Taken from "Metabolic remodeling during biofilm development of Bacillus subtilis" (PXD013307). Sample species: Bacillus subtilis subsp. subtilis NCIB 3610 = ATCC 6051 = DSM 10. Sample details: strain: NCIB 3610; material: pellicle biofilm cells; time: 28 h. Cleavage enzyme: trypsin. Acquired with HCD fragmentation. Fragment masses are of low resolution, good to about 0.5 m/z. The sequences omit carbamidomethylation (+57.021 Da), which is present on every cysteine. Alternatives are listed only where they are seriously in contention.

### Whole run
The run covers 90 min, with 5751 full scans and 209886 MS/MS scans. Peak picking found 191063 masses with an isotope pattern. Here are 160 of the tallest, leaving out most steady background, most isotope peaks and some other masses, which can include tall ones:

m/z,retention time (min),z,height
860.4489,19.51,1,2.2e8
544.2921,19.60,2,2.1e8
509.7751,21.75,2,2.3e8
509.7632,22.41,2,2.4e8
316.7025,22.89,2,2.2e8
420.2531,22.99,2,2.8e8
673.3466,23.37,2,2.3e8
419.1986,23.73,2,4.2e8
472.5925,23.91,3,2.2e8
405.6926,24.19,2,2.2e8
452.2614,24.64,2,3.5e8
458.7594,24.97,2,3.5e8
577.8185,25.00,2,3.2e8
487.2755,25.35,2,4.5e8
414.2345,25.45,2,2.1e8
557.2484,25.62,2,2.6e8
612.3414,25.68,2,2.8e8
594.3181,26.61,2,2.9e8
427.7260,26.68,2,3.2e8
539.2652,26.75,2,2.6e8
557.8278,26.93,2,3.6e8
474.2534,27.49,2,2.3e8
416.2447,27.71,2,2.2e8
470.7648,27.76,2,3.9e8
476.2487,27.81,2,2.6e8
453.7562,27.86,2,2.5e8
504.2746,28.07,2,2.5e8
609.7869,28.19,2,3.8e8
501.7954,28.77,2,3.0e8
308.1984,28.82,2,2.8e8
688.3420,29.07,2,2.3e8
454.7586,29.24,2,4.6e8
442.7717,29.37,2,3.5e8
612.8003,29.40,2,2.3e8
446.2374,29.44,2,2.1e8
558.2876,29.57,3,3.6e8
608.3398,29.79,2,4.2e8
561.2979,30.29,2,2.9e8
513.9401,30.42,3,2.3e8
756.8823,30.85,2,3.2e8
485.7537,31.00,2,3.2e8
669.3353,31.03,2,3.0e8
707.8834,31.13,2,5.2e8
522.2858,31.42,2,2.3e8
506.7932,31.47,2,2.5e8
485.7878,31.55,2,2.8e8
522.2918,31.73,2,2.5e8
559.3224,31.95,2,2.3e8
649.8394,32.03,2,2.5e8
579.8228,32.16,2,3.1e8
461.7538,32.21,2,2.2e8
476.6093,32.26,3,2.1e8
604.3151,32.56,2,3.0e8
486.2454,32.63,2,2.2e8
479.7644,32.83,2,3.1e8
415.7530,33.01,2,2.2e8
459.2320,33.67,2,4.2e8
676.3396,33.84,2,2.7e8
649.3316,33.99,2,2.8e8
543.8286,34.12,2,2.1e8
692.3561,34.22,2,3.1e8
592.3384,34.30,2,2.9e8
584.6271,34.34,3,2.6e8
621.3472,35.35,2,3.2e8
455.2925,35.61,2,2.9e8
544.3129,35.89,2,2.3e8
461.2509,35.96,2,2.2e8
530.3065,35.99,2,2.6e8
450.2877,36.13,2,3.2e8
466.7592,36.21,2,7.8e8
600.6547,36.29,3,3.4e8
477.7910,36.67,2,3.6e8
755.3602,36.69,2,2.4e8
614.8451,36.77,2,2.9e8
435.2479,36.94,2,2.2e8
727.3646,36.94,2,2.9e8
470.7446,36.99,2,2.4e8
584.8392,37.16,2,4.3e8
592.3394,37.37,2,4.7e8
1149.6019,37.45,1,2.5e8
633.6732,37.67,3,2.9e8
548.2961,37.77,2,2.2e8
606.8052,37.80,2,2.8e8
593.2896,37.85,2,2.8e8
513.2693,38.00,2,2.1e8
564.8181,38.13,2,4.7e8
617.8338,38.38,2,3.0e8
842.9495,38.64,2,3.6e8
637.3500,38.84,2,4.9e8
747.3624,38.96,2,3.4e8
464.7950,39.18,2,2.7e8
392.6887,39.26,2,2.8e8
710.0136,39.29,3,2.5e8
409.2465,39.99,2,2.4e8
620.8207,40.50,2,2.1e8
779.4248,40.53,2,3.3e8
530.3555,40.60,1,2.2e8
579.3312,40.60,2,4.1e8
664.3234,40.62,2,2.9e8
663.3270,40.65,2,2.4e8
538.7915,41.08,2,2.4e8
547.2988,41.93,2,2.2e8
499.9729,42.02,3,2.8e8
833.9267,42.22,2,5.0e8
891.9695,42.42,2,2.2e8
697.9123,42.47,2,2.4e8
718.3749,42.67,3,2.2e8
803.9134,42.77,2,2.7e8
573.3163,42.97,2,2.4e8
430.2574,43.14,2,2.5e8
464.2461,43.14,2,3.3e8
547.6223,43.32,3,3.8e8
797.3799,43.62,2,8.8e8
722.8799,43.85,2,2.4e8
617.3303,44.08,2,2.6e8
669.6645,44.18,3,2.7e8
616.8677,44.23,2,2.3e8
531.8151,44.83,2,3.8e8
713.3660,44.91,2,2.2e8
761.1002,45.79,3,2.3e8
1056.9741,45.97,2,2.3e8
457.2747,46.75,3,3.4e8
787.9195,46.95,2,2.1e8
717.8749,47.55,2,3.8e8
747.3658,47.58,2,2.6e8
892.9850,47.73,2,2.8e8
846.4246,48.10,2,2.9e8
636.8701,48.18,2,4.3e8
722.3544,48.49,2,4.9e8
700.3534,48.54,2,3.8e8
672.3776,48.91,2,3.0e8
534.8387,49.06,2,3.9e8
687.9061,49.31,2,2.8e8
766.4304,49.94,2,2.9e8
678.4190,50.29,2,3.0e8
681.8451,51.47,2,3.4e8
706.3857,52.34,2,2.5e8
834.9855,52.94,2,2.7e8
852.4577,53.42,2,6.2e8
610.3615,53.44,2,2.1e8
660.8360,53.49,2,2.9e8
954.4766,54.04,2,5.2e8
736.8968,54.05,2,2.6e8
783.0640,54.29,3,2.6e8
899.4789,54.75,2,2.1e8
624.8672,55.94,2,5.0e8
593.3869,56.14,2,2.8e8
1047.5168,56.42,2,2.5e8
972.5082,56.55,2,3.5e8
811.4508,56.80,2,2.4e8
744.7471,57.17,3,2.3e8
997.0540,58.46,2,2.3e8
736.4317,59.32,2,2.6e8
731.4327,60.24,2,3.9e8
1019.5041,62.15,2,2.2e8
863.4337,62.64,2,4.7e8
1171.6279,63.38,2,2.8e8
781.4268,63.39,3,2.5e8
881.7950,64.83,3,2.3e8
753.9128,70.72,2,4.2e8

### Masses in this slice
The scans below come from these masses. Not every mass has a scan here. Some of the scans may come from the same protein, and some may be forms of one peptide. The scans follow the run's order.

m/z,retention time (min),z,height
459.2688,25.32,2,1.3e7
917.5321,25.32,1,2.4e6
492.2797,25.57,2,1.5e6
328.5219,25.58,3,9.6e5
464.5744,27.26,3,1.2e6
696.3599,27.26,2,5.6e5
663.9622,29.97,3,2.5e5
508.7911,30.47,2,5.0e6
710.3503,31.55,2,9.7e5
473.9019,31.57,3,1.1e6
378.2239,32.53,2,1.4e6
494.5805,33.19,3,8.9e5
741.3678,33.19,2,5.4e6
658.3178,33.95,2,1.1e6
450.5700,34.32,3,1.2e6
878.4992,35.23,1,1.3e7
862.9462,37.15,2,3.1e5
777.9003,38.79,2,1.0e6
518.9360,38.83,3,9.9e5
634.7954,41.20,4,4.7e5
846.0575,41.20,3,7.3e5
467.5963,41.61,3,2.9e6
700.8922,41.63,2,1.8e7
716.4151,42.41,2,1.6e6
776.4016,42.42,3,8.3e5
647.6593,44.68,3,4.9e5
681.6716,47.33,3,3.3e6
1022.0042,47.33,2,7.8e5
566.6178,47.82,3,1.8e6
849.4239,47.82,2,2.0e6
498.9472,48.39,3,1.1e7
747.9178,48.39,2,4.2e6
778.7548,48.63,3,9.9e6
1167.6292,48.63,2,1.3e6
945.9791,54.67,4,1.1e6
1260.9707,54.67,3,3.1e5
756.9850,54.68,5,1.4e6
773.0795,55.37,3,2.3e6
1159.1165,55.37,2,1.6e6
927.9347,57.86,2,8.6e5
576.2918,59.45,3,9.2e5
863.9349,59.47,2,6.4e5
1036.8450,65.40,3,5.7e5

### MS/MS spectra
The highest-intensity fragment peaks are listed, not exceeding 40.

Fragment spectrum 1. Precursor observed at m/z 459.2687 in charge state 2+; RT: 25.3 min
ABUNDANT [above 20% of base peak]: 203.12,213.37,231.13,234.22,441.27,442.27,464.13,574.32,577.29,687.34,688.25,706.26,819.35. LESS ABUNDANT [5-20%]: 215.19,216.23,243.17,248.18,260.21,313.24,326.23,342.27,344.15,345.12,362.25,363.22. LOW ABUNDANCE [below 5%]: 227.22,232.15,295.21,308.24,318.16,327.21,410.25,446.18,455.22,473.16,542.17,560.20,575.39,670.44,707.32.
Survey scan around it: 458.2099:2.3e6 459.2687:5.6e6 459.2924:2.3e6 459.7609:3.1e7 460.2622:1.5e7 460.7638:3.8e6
Best candidate: TEIIVNTK, fairly confident
From: Beta sliding clamp (dnaN, P05649)
Peak annotations:
y2 248.18
y3 362.25
y5 574.32
y6 687.34
b2 231.13
b3 344.15
y3-NH3 345.12
b3-H2O 326.23
a2 203.12
y5 13C 575.39

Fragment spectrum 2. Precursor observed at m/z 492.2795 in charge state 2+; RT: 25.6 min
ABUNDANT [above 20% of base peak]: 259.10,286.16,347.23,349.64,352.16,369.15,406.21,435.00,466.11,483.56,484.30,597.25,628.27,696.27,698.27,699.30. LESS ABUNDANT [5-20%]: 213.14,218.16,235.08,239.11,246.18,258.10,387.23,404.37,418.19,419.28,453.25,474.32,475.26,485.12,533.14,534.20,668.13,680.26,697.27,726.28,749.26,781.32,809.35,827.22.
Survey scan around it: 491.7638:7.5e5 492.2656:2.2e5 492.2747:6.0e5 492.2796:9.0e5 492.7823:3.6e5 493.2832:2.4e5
Best candidate: DGLTIHTVK, confident
From: Uncharacterized methyltransferase YbaJ (ybaJ, P70976)
Peak annotations:
y2 246.18
y3 347.23
y4 484.30
y5 597.25
y6 698.27
y8++ 435.00
b3 286.16
b4 387.23
b4-H2O 369.15
a3 258.10
precursor-H2O++ 483.56
y4 13C 485.12
y6 13C 699.30

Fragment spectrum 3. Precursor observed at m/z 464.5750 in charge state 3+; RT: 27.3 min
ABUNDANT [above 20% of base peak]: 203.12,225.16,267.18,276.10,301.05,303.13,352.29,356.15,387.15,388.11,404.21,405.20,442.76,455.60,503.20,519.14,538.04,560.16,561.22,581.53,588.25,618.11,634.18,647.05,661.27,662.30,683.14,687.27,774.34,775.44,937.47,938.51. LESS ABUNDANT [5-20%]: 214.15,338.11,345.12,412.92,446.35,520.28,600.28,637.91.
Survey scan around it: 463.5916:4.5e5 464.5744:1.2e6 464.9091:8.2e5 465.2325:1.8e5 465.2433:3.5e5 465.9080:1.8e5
Best candidate: VMSHYLTGVQTR, confident
From: Assimilatory nitrate reductase catalytic subunit (nasC, P42434)
Peak annotations:
y2 276.10
y3 404.21
y4 503.20
y5 560.16
y6 661.27
y7 774.34
y8 937.47
y9++ 538.04
y10++ 581.53
y11++ 647.05
b5 618.11
y3-NH3 387.15
y11-H2O++ 637.91
a2 203.12
y7++ or y10+++ 388.11
b11-H2O++ or b5-H2O 600.28
y3 13C 405.20
y5 13C 561.22
y6 13C 662.30
y7 13C 775.44
y8 13C 938.51

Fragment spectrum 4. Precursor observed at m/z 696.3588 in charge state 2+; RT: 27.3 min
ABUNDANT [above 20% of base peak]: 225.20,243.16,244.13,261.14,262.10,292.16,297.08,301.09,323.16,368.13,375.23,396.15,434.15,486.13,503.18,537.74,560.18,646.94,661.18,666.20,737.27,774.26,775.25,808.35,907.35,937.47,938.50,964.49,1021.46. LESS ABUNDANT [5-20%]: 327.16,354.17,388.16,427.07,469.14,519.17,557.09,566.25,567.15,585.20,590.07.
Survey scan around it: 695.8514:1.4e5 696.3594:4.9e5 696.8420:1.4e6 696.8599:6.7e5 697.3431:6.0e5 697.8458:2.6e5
The same neutral mass as scan 3, in a different charge state and at about the same time. Recurring here: that scan's y4, y5, y6, y7, y8, y9++ and y11++.
Best candidate: VMSHYLTGVQTR, confident
From: Assimilatory nitrate reductase catalytic subunit (nasC, P42434)
Peak annotations:
y4 503.18
y5 560.18
y6 661.18
y7 774.26
y8 937.47
y8++ 469.14
y9++ 537.74
y11++ 646.94
y4-NH3 486.13
a4 427.07
a5 590.07
y7 13C 775.25
y8 13C 938.50

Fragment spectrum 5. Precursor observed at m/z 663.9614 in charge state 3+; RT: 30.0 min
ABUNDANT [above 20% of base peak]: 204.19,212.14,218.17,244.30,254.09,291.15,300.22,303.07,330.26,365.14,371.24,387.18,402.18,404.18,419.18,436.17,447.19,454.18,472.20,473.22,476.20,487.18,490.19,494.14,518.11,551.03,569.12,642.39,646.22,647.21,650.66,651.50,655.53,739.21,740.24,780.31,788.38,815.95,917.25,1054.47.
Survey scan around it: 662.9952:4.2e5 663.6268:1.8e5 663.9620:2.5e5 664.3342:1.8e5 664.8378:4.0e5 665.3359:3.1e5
Best candidate: EGGIHWPCPESDHPGTGR at M+1, doubtful
From: Assimilatory nitrate reductase catalytic subunit (nasC, P42434), if the peptide is right
Peak annotations:
y5 487.18
y7 739.21
y12++ 655.53
b5 494.14
b9++ 518.11
b5-H2O 476.20
y7 13C 740.24

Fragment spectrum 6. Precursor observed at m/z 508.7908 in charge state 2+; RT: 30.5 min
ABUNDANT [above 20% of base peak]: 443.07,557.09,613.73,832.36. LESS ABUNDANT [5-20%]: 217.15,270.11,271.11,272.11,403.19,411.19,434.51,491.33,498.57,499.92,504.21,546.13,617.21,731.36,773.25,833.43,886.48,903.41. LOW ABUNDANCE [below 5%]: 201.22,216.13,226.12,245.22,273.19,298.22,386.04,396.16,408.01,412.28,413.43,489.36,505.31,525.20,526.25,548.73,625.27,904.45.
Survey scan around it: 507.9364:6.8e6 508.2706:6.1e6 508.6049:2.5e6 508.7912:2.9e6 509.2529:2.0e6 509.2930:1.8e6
Best candidate: IATNLTIDR, confident
From: ECF RNA polymerase sigma factor SigW (sigW, Q45585)
Peak annotations:
y3 403.19
y4 504.21
y5 617.21
y6 731.36
y7 832.36
y8 903.41
y2-H2O 272.11
y3-NH3 386.04
y8-NH3 886.48
y8-H2O++ 443.07
precursor-H2O++ 499.92
y4 13C 505.31
y7 13C 833.43
y8 13C 904.45

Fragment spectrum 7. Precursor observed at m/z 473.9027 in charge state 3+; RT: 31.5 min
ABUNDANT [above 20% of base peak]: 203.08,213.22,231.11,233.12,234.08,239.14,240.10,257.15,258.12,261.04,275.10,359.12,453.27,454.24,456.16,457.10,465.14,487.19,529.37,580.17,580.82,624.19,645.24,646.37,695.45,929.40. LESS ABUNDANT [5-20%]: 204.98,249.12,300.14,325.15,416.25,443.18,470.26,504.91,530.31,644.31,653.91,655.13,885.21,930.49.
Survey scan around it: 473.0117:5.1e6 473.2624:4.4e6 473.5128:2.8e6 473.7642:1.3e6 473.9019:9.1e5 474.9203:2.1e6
Best candidate: LFTESFAHPDQK, confident
From: Assimilatory nitrate reductase catalytic subunit (nasC, P42434)
Peak annotations:
y2 275.10
y4 487.19
y5 624.19
y8 929.40
y8++ 465.14
y10++ 580.17
y11++ 653.91
b2 261.04
y2-H2O 257.15
y2-NH3 258.12
y4-NH3 470.26
a2 233.12
y8 13C 930.49

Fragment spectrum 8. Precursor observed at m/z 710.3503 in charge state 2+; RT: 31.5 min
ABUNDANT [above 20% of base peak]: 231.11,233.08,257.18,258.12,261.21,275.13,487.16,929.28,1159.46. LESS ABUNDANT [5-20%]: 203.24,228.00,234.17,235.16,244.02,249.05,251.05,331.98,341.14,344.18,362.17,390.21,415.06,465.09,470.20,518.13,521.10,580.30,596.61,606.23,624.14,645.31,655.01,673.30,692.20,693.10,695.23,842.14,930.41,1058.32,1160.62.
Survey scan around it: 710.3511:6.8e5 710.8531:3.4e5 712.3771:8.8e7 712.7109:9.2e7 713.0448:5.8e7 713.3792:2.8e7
The same neutral mass as scan 7, in a different charge state and at about the same time. Shared peaks include that scan's b2, y2, y4, y5, y8, y8++ and y10++.
Best candidate: LFTESFAHPDQK, confident
From: Assimilatory nitrate reductase catalytic subunit (nasC, P42434)
Peak annotations:
y2 275.13
y3 390.21
y4 487.16
y5 624.14
y6 695.23
y7 842.14
y8 929.28
y8++ 465.09
y9 1058.32
y10 1159.46
y10++ 580.30
b2 261.21
b3 362.17
y2-H2O 257.18
y2-NH3 258.12
y4-NH3 470.20
y5-H2O 606.23
b3-H2O 344.18
a2 233.08
y8 13C 930.41
y10 13C 1160.62

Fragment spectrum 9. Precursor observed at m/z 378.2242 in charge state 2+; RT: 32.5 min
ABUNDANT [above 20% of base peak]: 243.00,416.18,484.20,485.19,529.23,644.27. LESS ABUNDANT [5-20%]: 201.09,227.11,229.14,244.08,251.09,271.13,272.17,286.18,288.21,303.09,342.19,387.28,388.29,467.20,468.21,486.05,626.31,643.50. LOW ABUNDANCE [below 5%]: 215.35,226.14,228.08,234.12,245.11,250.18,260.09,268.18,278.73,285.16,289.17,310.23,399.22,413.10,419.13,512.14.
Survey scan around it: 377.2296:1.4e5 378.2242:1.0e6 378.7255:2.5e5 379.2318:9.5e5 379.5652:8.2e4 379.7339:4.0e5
Best candidate: no reliable match

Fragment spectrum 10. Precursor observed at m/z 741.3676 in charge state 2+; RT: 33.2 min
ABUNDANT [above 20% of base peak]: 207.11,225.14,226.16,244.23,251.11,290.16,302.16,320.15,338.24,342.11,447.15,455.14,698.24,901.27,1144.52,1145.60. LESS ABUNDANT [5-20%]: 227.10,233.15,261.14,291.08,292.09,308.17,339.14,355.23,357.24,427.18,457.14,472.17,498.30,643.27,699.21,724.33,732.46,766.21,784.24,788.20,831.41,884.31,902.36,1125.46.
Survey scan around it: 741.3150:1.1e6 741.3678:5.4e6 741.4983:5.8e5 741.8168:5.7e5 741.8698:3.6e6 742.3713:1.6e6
Best candidate: HSIPYADPEDLPK, confident
From: Uncharacterized methyltransferase YbaJ (ybaJ, P70976)
Peak annotations:
y2 244.23
y3 357.24
y4 472.17
y6 698.24
y8 884.31
y10 1144.52
b2 225.14
b3 338.24
b7 784.24
b10 1125.46
y4-NH3 455.14
b2-H2O 207.11
b3-H2O 320.15
b7-H2O 766.21
precursor-H2O++ 732.46
y6 13C 699.21
y10 13C 1145.60

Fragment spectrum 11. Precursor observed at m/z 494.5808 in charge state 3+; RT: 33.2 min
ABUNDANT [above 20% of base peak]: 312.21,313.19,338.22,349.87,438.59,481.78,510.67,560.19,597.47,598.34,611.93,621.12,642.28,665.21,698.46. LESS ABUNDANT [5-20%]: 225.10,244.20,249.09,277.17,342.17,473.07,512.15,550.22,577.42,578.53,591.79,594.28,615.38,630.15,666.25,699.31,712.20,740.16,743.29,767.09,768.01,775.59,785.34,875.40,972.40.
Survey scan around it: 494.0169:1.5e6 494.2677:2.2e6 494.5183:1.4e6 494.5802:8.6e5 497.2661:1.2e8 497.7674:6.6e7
Same neutral mass as scan 10, at another charge and at about the same time. Shared peaks include that scan's b2, b3, y2 and y6.
Best candidate: HSIPYADPEDLPK, fairly confident
From: Uncharacterized methyltransferase YbaJ (ybaJ, P70976)
Peak annotations:
y2 244.20
y6 698.46
y6++ 349.87
b2 225.10
b3 338.22
y6 13C 699.31

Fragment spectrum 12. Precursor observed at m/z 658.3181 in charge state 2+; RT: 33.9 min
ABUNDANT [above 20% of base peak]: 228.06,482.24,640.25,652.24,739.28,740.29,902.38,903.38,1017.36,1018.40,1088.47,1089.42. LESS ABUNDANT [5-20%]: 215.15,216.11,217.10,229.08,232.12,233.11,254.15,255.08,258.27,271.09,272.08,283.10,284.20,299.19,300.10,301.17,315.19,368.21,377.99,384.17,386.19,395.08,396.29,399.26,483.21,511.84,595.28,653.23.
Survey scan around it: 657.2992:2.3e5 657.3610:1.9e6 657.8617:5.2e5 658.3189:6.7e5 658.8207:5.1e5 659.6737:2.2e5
Best candidate: GGIADYSGISYGR, confident
From: Assimilatory nitrate reductase catalytic subunit (nasC, P42434)
Peak annotations:
y2 232.12
y3 395.08
y4 482.24
y5 595.28
y6 652.24
y7 739.28
y8 902.38
y9 1017.36
y10 1088.47
b3 228.06
b4 299.19
y2-NH3 215.15
a4 271.09
a5 386.19
y4 13C 483.21
y6 13C 653.23
y7 13C 740.29
y9 13C 1018.40
y10 13C 1089.42

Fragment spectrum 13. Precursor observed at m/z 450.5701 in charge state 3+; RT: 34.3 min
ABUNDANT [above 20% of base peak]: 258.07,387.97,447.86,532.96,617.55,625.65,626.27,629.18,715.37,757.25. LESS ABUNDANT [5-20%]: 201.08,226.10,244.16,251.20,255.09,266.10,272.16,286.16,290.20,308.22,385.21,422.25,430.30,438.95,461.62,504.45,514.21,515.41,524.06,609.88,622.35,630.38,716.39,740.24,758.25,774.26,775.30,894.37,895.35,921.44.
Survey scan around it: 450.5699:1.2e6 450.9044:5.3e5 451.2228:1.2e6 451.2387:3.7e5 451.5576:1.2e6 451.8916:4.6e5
Best candidate: VWGIHQDELPR, confident
From: Assimilatory nitrate reductase catalytic subunit (nasC, P42434)
Peak annotations:
y2 272.16
y3 385.21
y4 514.21
y5 629.18
y6 757.25
y7 894.37
y7++ 447.86
y8++ 504.45
y9++ 532.96
y10++ 626.27
b2 286.16
y2-NH3 255.09
y6-NH3 740.24
a2 258.07
y5 13C 630.38
y6 13C 758.25
y7 13C 895.35

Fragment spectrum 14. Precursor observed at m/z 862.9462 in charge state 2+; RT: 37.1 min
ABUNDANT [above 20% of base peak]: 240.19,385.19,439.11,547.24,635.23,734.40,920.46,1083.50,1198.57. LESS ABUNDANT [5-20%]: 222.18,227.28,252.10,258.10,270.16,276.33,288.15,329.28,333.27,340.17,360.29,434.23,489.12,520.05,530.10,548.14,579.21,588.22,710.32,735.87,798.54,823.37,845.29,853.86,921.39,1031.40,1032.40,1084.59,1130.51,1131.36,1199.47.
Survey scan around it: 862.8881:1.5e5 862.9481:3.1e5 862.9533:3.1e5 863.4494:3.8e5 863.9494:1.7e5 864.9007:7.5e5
Best candidate: EKPTADYPLYLTTGR, confident
From: Assimilatory nitrate reductase catalytic subunit (nasC, P42434)
Peak annotations:
y3 333.27
y4 434.23
y5 547.24
y6 710.32
y7 823.37
y8 920.46
y9 1083.50
y10 1198.57
y11++ 635.23
y13++ 734.40
y14++ 798.54
b2 258.10
b2-H2O 240.19
b4-NH3 439.11
precursor-H2O++ 853.86
y8 13C 921.39
y9 13C 1084.59
y10 13C 1199.47

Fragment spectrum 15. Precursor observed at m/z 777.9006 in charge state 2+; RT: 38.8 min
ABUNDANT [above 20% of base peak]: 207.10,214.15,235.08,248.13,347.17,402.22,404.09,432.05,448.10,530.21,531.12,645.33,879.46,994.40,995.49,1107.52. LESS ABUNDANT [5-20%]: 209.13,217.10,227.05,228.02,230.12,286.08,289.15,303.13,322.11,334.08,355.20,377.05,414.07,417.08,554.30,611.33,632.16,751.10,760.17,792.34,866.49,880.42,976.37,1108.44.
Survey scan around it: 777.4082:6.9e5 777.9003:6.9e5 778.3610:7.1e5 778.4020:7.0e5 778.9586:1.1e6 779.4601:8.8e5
Best candidate: AYVNIDSFDINRK, confident
From: ECF RNA polymerase sigma factor SigW (sigW, Q45585)
Peak annotations:
y2 303.13
y3 417.08
y4 530.21
y5 645.33
y6 792.34
y7 879.46
y8 994.40
y9 1107.52
y9++ 554.30
y10++ 611.33
b2 235.08
b3 334.08
b4 448.10
y2-NH3 286.08
y8-H2O 976.37
b2-H2O 217.10
a2 207.10
y7 13C 880.42
y8 13C 995.49
y9 13C 1108.44

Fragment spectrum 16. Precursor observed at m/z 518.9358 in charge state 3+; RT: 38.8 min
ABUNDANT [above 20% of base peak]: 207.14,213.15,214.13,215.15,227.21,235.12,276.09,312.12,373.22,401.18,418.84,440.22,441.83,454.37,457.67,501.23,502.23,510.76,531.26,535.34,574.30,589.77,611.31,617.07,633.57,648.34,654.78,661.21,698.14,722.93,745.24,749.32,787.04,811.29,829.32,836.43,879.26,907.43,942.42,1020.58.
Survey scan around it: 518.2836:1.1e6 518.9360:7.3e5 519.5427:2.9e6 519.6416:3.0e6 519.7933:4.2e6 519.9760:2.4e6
Same neutral mass as scan 15, in a different charge state and at about the same time. The peaks in common include scan 15's b2, y7 and y10++.
Best candidate: AYVNIDSFDINRK, fairly confident
From: ECF RNA polymerase sigma factor SigW (sigW, Q45585)
Peak annotations:
y7 879.26
y7++ 440.22
y10++ 611.31
y11++ 661.21
b2 235.12
b7-H2O++ 373.22
a2 207.14

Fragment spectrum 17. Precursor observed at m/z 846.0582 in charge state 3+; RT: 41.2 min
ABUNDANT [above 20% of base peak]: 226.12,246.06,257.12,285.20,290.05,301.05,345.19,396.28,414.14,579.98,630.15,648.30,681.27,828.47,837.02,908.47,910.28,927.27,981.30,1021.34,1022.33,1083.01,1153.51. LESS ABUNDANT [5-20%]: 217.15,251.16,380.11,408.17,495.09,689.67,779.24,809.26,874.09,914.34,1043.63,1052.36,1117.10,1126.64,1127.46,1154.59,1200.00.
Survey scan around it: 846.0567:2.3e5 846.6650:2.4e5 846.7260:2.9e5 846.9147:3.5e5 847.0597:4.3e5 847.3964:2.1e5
Best candidate: HFESFMEIHPQTAATYNIEDR, confident
From: Assimilatory nitrate reductase catalytic subunit (nasC, P42434)
Peak annotations:
y2 290.05
y6 809.26
y7 910.28
y8 981.30
y9 1052.36
y10 1153.51
y12++ 689.67
y19++ 1126.64
y20++ 1200.00
b2 285.20
b3 414.14
b4++ 251.16
b5 648.30
b6 779.24
b7 908.47
b8 1021.34
b9++ 579.98
b3-H2O 396.28
b5-H2O 630.15
a2 257.12
b8 13C 1022.33
y10 13C 1154.59

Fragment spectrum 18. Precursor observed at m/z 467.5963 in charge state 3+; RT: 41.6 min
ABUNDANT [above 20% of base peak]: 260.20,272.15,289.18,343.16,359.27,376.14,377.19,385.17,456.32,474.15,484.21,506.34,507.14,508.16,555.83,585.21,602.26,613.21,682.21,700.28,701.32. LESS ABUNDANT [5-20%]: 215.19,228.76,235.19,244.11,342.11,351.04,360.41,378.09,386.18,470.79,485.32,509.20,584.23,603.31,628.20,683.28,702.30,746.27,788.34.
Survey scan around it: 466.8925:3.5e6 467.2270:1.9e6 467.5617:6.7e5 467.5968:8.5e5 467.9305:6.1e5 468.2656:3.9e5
Best candidate: DRLVESVQDVLK, confident
From: Beta sliding clamp (dnaN, P05649)
Peak annotations:
y2 260.20
y3 359.27
y4 474.15
y5 602.26
y7 788.34
b2 272.15
b3 385.17
b4 484.21
b5 613.21
b6 700.28
y5-H2O 584.23
a2 244.11
y6++ or b6++ 351.04
y5-NH3 or a5 585.21
b4 13C 485.32
y5 13C 603.31

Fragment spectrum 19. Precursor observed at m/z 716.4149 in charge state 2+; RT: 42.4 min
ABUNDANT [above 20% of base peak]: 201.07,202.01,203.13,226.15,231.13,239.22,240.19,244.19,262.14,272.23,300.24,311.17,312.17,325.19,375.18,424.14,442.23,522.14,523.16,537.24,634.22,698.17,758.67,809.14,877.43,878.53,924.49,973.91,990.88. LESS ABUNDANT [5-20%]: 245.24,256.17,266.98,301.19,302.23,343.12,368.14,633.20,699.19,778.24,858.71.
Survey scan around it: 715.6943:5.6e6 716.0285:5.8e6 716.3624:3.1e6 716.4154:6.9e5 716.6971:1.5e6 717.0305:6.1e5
Best candidate: AALSVIPNEPPVPK, fairly confident
From: Assimilatory nitrate reductase catalytic subunit (nasC, P42434)
Peak annotations:
y2 244.19
y5 537.24
y8 877.43
y9 990.88
b3 256.17
b5 442.23
y2-H2O 226.15
b5-H2O 424.14
b4-H2O or y3-H2O 325.19
b4 or y3 343.12
y8 13C 878.53

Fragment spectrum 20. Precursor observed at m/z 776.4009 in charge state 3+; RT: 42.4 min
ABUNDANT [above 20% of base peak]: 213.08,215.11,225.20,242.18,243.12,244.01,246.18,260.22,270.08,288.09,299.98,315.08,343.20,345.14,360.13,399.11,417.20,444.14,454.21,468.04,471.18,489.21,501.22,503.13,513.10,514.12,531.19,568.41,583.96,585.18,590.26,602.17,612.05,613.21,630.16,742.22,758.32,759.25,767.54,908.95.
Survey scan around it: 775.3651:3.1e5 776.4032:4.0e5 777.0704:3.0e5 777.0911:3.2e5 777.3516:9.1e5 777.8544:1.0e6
Best candidate: KLIENNEALEFGHSLEDQIK, tentative
From: Uncharacterized methyltransferase YbaJ (ybaJ, P70976), if the peptide is right
Peak annotations:
y2 260.22
y4 503.13
y7++ 417.20
b2 242.18
b5++ 299.98
b2-NH3 225.20
y2-NH3 or b4++ 243.12

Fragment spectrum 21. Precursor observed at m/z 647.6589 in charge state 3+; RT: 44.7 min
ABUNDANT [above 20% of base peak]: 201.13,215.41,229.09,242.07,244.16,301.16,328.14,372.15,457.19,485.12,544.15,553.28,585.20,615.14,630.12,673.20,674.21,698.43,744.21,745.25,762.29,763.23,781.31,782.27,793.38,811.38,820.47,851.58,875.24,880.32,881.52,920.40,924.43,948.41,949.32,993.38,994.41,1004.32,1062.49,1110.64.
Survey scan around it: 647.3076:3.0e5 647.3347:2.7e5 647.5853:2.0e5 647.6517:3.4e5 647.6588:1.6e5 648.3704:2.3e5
Best candidate: KGDQDAFADIVDIYKDK, confident
From: ECF RNA polymerase sigma factor SigW (sigW, Q45585)
Peak annotations:
y4 553.28
y6 781.31
y7 880.32
y8 993.38
b3 301.16
b5 544.15
b6 615.14
b7 762.29
b9 948.41
y6 13C 782.27
y8 13C 994.41

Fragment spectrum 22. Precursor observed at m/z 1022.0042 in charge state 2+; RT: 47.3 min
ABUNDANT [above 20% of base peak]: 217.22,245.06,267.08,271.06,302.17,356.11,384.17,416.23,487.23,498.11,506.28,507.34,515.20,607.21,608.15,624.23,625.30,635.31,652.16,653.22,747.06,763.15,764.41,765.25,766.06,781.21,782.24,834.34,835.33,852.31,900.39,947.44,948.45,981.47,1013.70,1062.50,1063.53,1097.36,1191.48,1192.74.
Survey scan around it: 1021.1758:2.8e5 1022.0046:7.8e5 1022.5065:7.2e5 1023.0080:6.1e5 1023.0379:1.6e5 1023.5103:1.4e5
Best candidate: MLGNVHEAEDIAQEAFIR, confident
From: ECF RNA polymerase sigma factor SigW (sigW, Q45585)
Peak annotations:
y4 506.28
y5 635.31
y7 834.34
y8 947.44
y9 1062.50
y10 1191.48
y16++ 900.39
b2 245.06
b3 302.17
b4 416.23
b5 515.20
b6 652.16
b7 781.21
b8 852.31
b9 981.47
b5-NH3 498.11
a2 217.22
a5 487.23
a6 624.23
b7-H2O or y6 763.15
y7 13C 835.33

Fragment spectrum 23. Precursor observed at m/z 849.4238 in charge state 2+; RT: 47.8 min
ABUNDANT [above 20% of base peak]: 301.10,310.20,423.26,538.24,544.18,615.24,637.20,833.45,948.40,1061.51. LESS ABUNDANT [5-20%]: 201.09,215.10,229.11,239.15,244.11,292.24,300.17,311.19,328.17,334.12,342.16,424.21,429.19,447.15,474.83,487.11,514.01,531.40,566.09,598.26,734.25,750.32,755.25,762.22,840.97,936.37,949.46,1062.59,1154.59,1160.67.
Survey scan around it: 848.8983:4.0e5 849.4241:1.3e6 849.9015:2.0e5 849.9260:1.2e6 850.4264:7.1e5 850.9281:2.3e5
Against scan 21, this peptide measures about 243.12 Da lighter. Recurring here: scan 21's b3, b5, b6, b7 and b9. Moved by the same mass: scan 21's y4 to 310.20 (y2 here), y6 to 538.24 (y4 here), y7 to 637.20 (y5 here), y8 to 750.32 (y6 here).
Best candidate: KGDQDAFADIVDIYK, confident
From: ECF RNA polymerase sigma factor SigW (sigW, Q45585)
Peak annotations:
y2 310.20
y3 423.26
y4 538.24
y5 637.20
y6 750.32
y8 936.37
y10 1154.59
b3 301.10
b4 429.19
b5 544.18
b6 615.24
b7 762.22
b8 833.45
b9 948.40
b9++ 474.83
b10 1061.51
b10++ 531.40
b11 1160.67
y2-H2O 292.24
b6-NH3 598.26
y3 13C 424.21
b9 13C 949.46
b10 13C 1062.59

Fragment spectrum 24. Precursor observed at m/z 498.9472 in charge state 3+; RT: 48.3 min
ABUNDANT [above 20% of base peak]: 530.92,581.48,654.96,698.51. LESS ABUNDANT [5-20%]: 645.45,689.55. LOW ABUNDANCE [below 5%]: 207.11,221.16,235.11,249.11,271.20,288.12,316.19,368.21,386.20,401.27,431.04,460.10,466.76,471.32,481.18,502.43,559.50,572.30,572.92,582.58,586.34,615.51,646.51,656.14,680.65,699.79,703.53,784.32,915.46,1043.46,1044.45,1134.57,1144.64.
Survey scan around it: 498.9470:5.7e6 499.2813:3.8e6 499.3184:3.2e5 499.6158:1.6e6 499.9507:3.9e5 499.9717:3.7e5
Best candidate: VSFTGAMRPFLIR, confident
From: Beta sliding clamp (dnaN, P05649)
Peak annotations:
y5 645.45
y8++ 502.43
y9++ 530.92
y10++ 581.48
y11++ 654.96
y12++ 698.51
y2-NH3 271.20
y12-H2O++ 689.55
b3-H2O 316.19
y5 13C 646.51

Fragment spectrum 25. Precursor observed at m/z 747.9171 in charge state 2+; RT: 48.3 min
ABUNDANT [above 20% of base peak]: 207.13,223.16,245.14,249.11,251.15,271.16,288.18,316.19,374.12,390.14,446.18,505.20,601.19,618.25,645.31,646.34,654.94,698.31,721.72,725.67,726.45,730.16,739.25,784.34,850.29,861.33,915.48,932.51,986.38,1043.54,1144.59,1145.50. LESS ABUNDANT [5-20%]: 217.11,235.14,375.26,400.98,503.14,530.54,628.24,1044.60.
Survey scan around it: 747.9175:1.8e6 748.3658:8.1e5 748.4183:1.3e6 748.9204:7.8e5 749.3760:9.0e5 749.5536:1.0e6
The same neutral mass as scan 24, in a different charge state and at about the same time. Shared peaks include that scan's y5, y11++ and y12++.
Best candidate: VSFTGAMRPFLIR, confident
From: Beta sliding clamp (dnaN, P05649)
Peak annotations:
y2 288.18
y5 645.31
y7 932.51
y11++ 654.94
y12++ 698.31
b8 850.29
y2-NH3 271.16
y5-NH3 628.24
y6-NH3 784.34
b3-H2O 316.19
y3 or y6++ 400.98
precursor-H2O++ 739.25
y5 13C 646.34

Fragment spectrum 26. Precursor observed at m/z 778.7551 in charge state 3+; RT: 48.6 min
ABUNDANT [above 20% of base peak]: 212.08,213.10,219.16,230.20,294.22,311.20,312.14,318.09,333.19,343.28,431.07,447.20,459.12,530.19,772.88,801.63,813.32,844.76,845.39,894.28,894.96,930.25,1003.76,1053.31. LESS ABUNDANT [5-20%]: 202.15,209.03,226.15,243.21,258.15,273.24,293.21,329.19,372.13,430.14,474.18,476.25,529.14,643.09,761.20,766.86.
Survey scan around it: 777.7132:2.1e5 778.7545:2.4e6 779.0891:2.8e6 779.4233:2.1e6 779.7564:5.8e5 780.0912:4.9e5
Best candidate: QTVFAVSTSETRPILTGVNWK, confident
From: Beta sliding clamp (dnaN, P05649)
Peak annotations:
y2 333.19
y3 447.20
y11++ 643.09
y14++ 801.63
y15++ 844.76
y16++ 894.28
y17++ 930.25
y18++ 1003.76
y19++ 1053.31
b2 230.20
b3 329.19
b4 476.25
y3-NH3 430.14
b2-H2O 212.08
b3-H2O 311.20
b5-NH3 530.19
a2 202.15
precursor-H2O+++ 772.88

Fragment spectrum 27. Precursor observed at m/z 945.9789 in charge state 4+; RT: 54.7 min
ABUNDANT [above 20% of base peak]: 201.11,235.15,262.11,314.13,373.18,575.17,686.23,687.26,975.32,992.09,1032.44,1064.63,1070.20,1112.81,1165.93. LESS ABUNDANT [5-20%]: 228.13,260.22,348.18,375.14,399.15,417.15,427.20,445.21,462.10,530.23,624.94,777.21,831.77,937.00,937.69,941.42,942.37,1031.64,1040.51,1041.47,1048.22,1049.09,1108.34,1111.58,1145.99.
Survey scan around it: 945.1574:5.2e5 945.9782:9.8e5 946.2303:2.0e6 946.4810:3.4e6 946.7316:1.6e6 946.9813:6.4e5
Best candidate: AEFNLNGLDADEYPHLPQIEEHHAIQIPTDLLK, confident
From: Beta sliding clamp (dnaN, P05649)
Peak annotations:
y2 260.22
y3 373.18
y6 686.23
y9 1040.51
y10 1111.58
y11++ 624.94
y18++ 1048.22
y20+++ 777.21
y25+++ 975.32
y27+++ 1031.64
b2 201.11
b3 348.18
b4 462.10
b5 575.17
precursor-H2O++++ 941.42
y6 13C 687.26

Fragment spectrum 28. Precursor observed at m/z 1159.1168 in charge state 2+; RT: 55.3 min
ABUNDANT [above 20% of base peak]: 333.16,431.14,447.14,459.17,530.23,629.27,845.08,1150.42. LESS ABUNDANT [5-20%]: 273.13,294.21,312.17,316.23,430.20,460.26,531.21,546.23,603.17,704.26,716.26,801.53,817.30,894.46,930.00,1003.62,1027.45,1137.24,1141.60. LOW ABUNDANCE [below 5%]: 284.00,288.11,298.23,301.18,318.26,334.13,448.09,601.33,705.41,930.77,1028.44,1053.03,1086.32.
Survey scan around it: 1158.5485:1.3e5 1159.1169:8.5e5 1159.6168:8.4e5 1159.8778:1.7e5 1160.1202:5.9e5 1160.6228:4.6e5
Relative to scan 26, this peptide measures about 17.02 Da lighter. The peaks in common include that scan's y2, y3, y14++, y15++, y16++, y17++, y18++ and y19++. Moved by the same mass: that scan's b3 to 312.17, b4 to 459.17.
Best candidate: [-17.0265]-QTVFAVSTSETRPILTGVNWK, confident
From: Beta sliding clamp (dnaN, P05649)
Peak annotations:
y2 333.16
y3 447.14
y4 546.23
y5 603.17
y6 704.26
y9 1027.45
y14++ 801.53
y15++ 845.08
y16++ 894.46
y17++ 930.00
y18++ 1003.62
y19++ 1053.03
b3 312.17
b4 459.17
b5 530.23
b6 629.27
b7 716.26
y2-NH3 316.23
y3-NH3 430.20
b3-H2O 294.21
a3 284.00
a4 431.14
a6 601.33
precursor-H2O++ 1150.42
y3 13C 448.09
b4 13C 460.26
b5 13C 531.21
y6 13C 705.41
y9 13C 1028.44

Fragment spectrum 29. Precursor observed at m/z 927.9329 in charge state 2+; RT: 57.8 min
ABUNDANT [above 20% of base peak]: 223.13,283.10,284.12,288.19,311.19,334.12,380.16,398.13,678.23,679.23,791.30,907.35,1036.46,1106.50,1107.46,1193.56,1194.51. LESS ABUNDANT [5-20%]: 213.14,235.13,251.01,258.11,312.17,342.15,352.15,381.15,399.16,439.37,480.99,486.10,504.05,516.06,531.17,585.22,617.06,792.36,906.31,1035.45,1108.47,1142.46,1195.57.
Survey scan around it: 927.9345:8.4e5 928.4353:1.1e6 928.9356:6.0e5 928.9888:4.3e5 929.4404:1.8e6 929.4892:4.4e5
Best candidate: YFSYTSAEDIFNELR, confident
From: Assimilatory nitrate reductase catalytic subunit (nasC, P42434)
Peak annotations:
y2 288.19
y4 531.17
y5 678.23
y6 791.30
y7 906.31
y8 1035.45
y9 1106.50
y10 1193.56
b2 311.19
b3 398.13
b3-H2O 380.16
a2 283.10
b3-H2O 13C 381.15
y6 13C 792.36

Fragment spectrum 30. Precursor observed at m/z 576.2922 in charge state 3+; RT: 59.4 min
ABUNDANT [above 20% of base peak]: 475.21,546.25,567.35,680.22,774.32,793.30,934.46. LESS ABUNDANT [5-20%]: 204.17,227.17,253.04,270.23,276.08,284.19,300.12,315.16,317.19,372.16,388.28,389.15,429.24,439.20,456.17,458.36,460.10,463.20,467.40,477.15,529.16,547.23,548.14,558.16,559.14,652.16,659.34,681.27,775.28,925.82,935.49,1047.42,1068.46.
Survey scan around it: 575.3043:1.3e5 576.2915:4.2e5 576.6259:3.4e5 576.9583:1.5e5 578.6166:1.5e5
Best candidate: HDWQIICDLASALGK, confident
From: Assimilatory nitrate reductase catalytic subunit (nasC, P42434)
Peak annotations:
y2 204.17
y3 317.19
y4 388.28
y5 475.21
y6 546.25
y7 659.34
y8 774.32
y9 934.46
y10 1047.42
b2 253.04
b3 439.20
b4 567.35
b4++ 284.19
b5 680.22
b6 793.30
b7++ 477.15
b8 1068.46
y3-NH3 300.12
y5-NH3 458.36
y6 13C 547.23
b5 13C 681.27
y8 13C 775.28
y9 13C 935.49

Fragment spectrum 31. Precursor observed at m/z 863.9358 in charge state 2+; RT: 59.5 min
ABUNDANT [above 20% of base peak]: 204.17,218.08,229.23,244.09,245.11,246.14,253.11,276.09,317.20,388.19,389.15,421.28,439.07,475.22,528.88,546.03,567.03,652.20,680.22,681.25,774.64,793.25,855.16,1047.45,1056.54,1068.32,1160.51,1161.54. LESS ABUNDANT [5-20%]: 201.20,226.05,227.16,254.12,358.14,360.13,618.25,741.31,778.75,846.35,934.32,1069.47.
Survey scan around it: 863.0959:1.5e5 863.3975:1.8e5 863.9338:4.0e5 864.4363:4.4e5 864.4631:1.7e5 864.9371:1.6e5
Same neutral mass as scan 30, in a different charge state and at about the same time. Recurring here: that scan's b8, y2, y3, y4, y5, y6, y9 and y10.
Best candidate: HDWQIICDLASALGK, confident
From: Assimilatory nitrate reductase catalytic subunit (nasC, P42434)
Peak annotations:
y2 204.17
y3 317.20
y4 388.19
y5 475.22
y6 546.03
y9 934.32
y10 1047.45
y11 1160.51
b2 253.11
b3 439.07
b4 567.03
b5 680.22
b6 793.25
b8 1068.32
a5 652.20
precursor-H2O++ 855.16
b5 13C 681.25
b8 13C 1069.47

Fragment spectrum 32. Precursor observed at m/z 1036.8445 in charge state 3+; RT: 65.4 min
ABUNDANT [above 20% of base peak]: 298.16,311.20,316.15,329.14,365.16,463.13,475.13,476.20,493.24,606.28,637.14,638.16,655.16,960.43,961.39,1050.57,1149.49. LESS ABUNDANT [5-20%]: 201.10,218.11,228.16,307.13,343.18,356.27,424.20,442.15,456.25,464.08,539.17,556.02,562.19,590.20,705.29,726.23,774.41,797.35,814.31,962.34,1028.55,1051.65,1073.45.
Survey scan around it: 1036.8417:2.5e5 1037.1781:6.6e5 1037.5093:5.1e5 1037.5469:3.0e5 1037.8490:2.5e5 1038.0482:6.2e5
Best candidate: DTVFVPIHWADAQNVNDLIGEALDPACK, fairly confident
From: Assimilatory nitrate reductase catalytic subunit (nasC, P42434)
Peak annotations:
y2 307.13
y4 475.13
y5 590.20
y7 774.41
y9 960.43
y10 1073.45
b3 316.15
b4 463.13
b5 562.19
b3-H2O 298.16
y4 13C 476.20
y9 13C 961.39

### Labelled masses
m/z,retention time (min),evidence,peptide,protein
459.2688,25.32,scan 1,TEIIVNTK,dnaN
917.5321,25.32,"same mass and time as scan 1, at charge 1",TEIIVNTK,dnaN
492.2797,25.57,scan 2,DGLTIHTVK,ybaJ
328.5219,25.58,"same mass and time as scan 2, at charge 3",DGLTIHTVK,ybaJ
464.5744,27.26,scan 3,VMSHYLTGVQTR,nasC
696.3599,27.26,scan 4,VMSHYLTGVQTR,nasC
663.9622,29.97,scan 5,EGGIHWPCPESDHPGTGR at M+1 (only a guess),"nasC, if the peptide is right"
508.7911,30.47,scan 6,IATNLTIDR,sigW
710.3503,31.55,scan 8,LFTESFAHPDQK,nasC
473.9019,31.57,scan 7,LFTESFAHPDQK,nasC
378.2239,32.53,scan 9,no label,-
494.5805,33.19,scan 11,HSIPYADPEDLPK,ybaJ
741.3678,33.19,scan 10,HSIPYADPEDLPK,ybaJ
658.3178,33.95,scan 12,GGIADYSGISYGR,nasC
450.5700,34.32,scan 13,VWGIHQDELPR,nasC
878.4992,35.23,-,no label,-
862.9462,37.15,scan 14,EKPTADYPLYLTTGR,nasC
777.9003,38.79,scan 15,AYVNIDSFDINRK,sigW
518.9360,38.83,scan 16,AYVNIDSFDINRK,sigW
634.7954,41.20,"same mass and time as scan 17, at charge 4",HFESFMEIHPQTAATYNIEDR,nasC
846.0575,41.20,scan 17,HFESFMEIHPQTAATYNIEDR,nasC
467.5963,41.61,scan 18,DRLVESVQDVLK,dnaN
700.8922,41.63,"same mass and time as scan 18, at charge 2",DRLVESVQDVLK,dnaN
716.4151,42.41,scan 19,AALSVIPNEPPVPK,nasC
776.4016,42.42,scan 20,KLIENNEALEFGHSLEDQIK (uncertain),"ybaJ, if the peptide is right"
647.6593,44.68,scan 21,KGDQDAFADIVDIYKDK,sigW
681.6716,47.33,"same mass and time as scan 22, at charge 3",MLGNVHEAEDIAQEAFIR,sigW
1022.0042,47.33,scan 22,MLGNVHEAEDIAQEAFIR,sigW
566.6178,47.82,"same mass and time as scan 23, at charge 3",KGDQDAFADIVDIYK,sigW
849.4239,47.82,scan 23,KGDQDAFADIVDIYK,sigW
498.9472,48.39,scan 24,VSFTGAMRPFLIR,dnaN
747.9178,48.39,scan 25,VSFTGAMRPFLIR,dnaN
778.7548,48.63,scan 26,QTVFAVSTSETRPILTGVNWK,dnaN
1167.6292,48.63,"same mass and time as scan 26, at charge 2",QTVFAVSTSETRPILTGVNWK,dnaN
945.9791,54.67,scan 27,AEFNLNGLDADEYPHLPQIEEHHAIQIPTDLLK,dnaN
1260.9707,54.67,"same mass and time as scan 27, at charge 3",AEFNLNGLDADEYPHLPQIEEHHAIQIPTDLLK,dnaN
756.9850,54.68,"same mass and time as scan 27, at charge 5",AEFNLNGLDADEYPHLPQIEEHHAIQIPTDLLK,dnaN
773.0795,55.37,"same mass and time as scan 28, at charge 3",[-17.0265]-QTVFAVSTSETRPILTGVNWK,dnaN
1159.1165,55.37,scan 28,[-17.0265]-QTVFAVSTSETRPILTGVNWK,dnaN
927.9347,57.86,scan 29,YFSYTSAEDIFNELR,nasC
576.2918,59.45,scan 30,HDWQIICDLASALGK,nasC
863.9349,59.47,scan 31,HDWQIICDLASALGK,nasC
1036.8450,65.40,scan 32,DTVFVPIHWADAQNVNDLIGEALDPACK,nasC

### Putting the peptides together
- Scans 1, 18, 24, 25, 26, 27 and 28: 5 peptides of Beta sliding clamp (dnaN, P05649). These scans cover residues 8-19, 111-143, 148-168, 262-269 and 349-361 of its 378 residues.
- Scans 2, 10 and 11: 2 peptides of Uncharacterized methyltransferase YbaJ (ybaJ, P70976). These scans cover residues 103-111 and 183-195 of its 255 residues. Scan 20 may belong here too.
- Scans 3, 4, 7, 8, 12, 13, 14, 17, 19, 29, 30, 31 and 32: 10 peptides of Assimilatory nitrate reductase catalytic subunit (nasC, P42434). These scans cover residues 384-394, 493-507, 510-524, 529-541, 563-615, 624-644 and 669-696 of its 710 residues. Scan 5 may belong here too.
- Scans 6, 15, 16, 21, 22 and 23: 5 peptides of ECF RNA polymerase sigma factor SigW (sigW, Q45585). These scans cover residues 14-30, 38-68 and 76-84 of its 187 residues.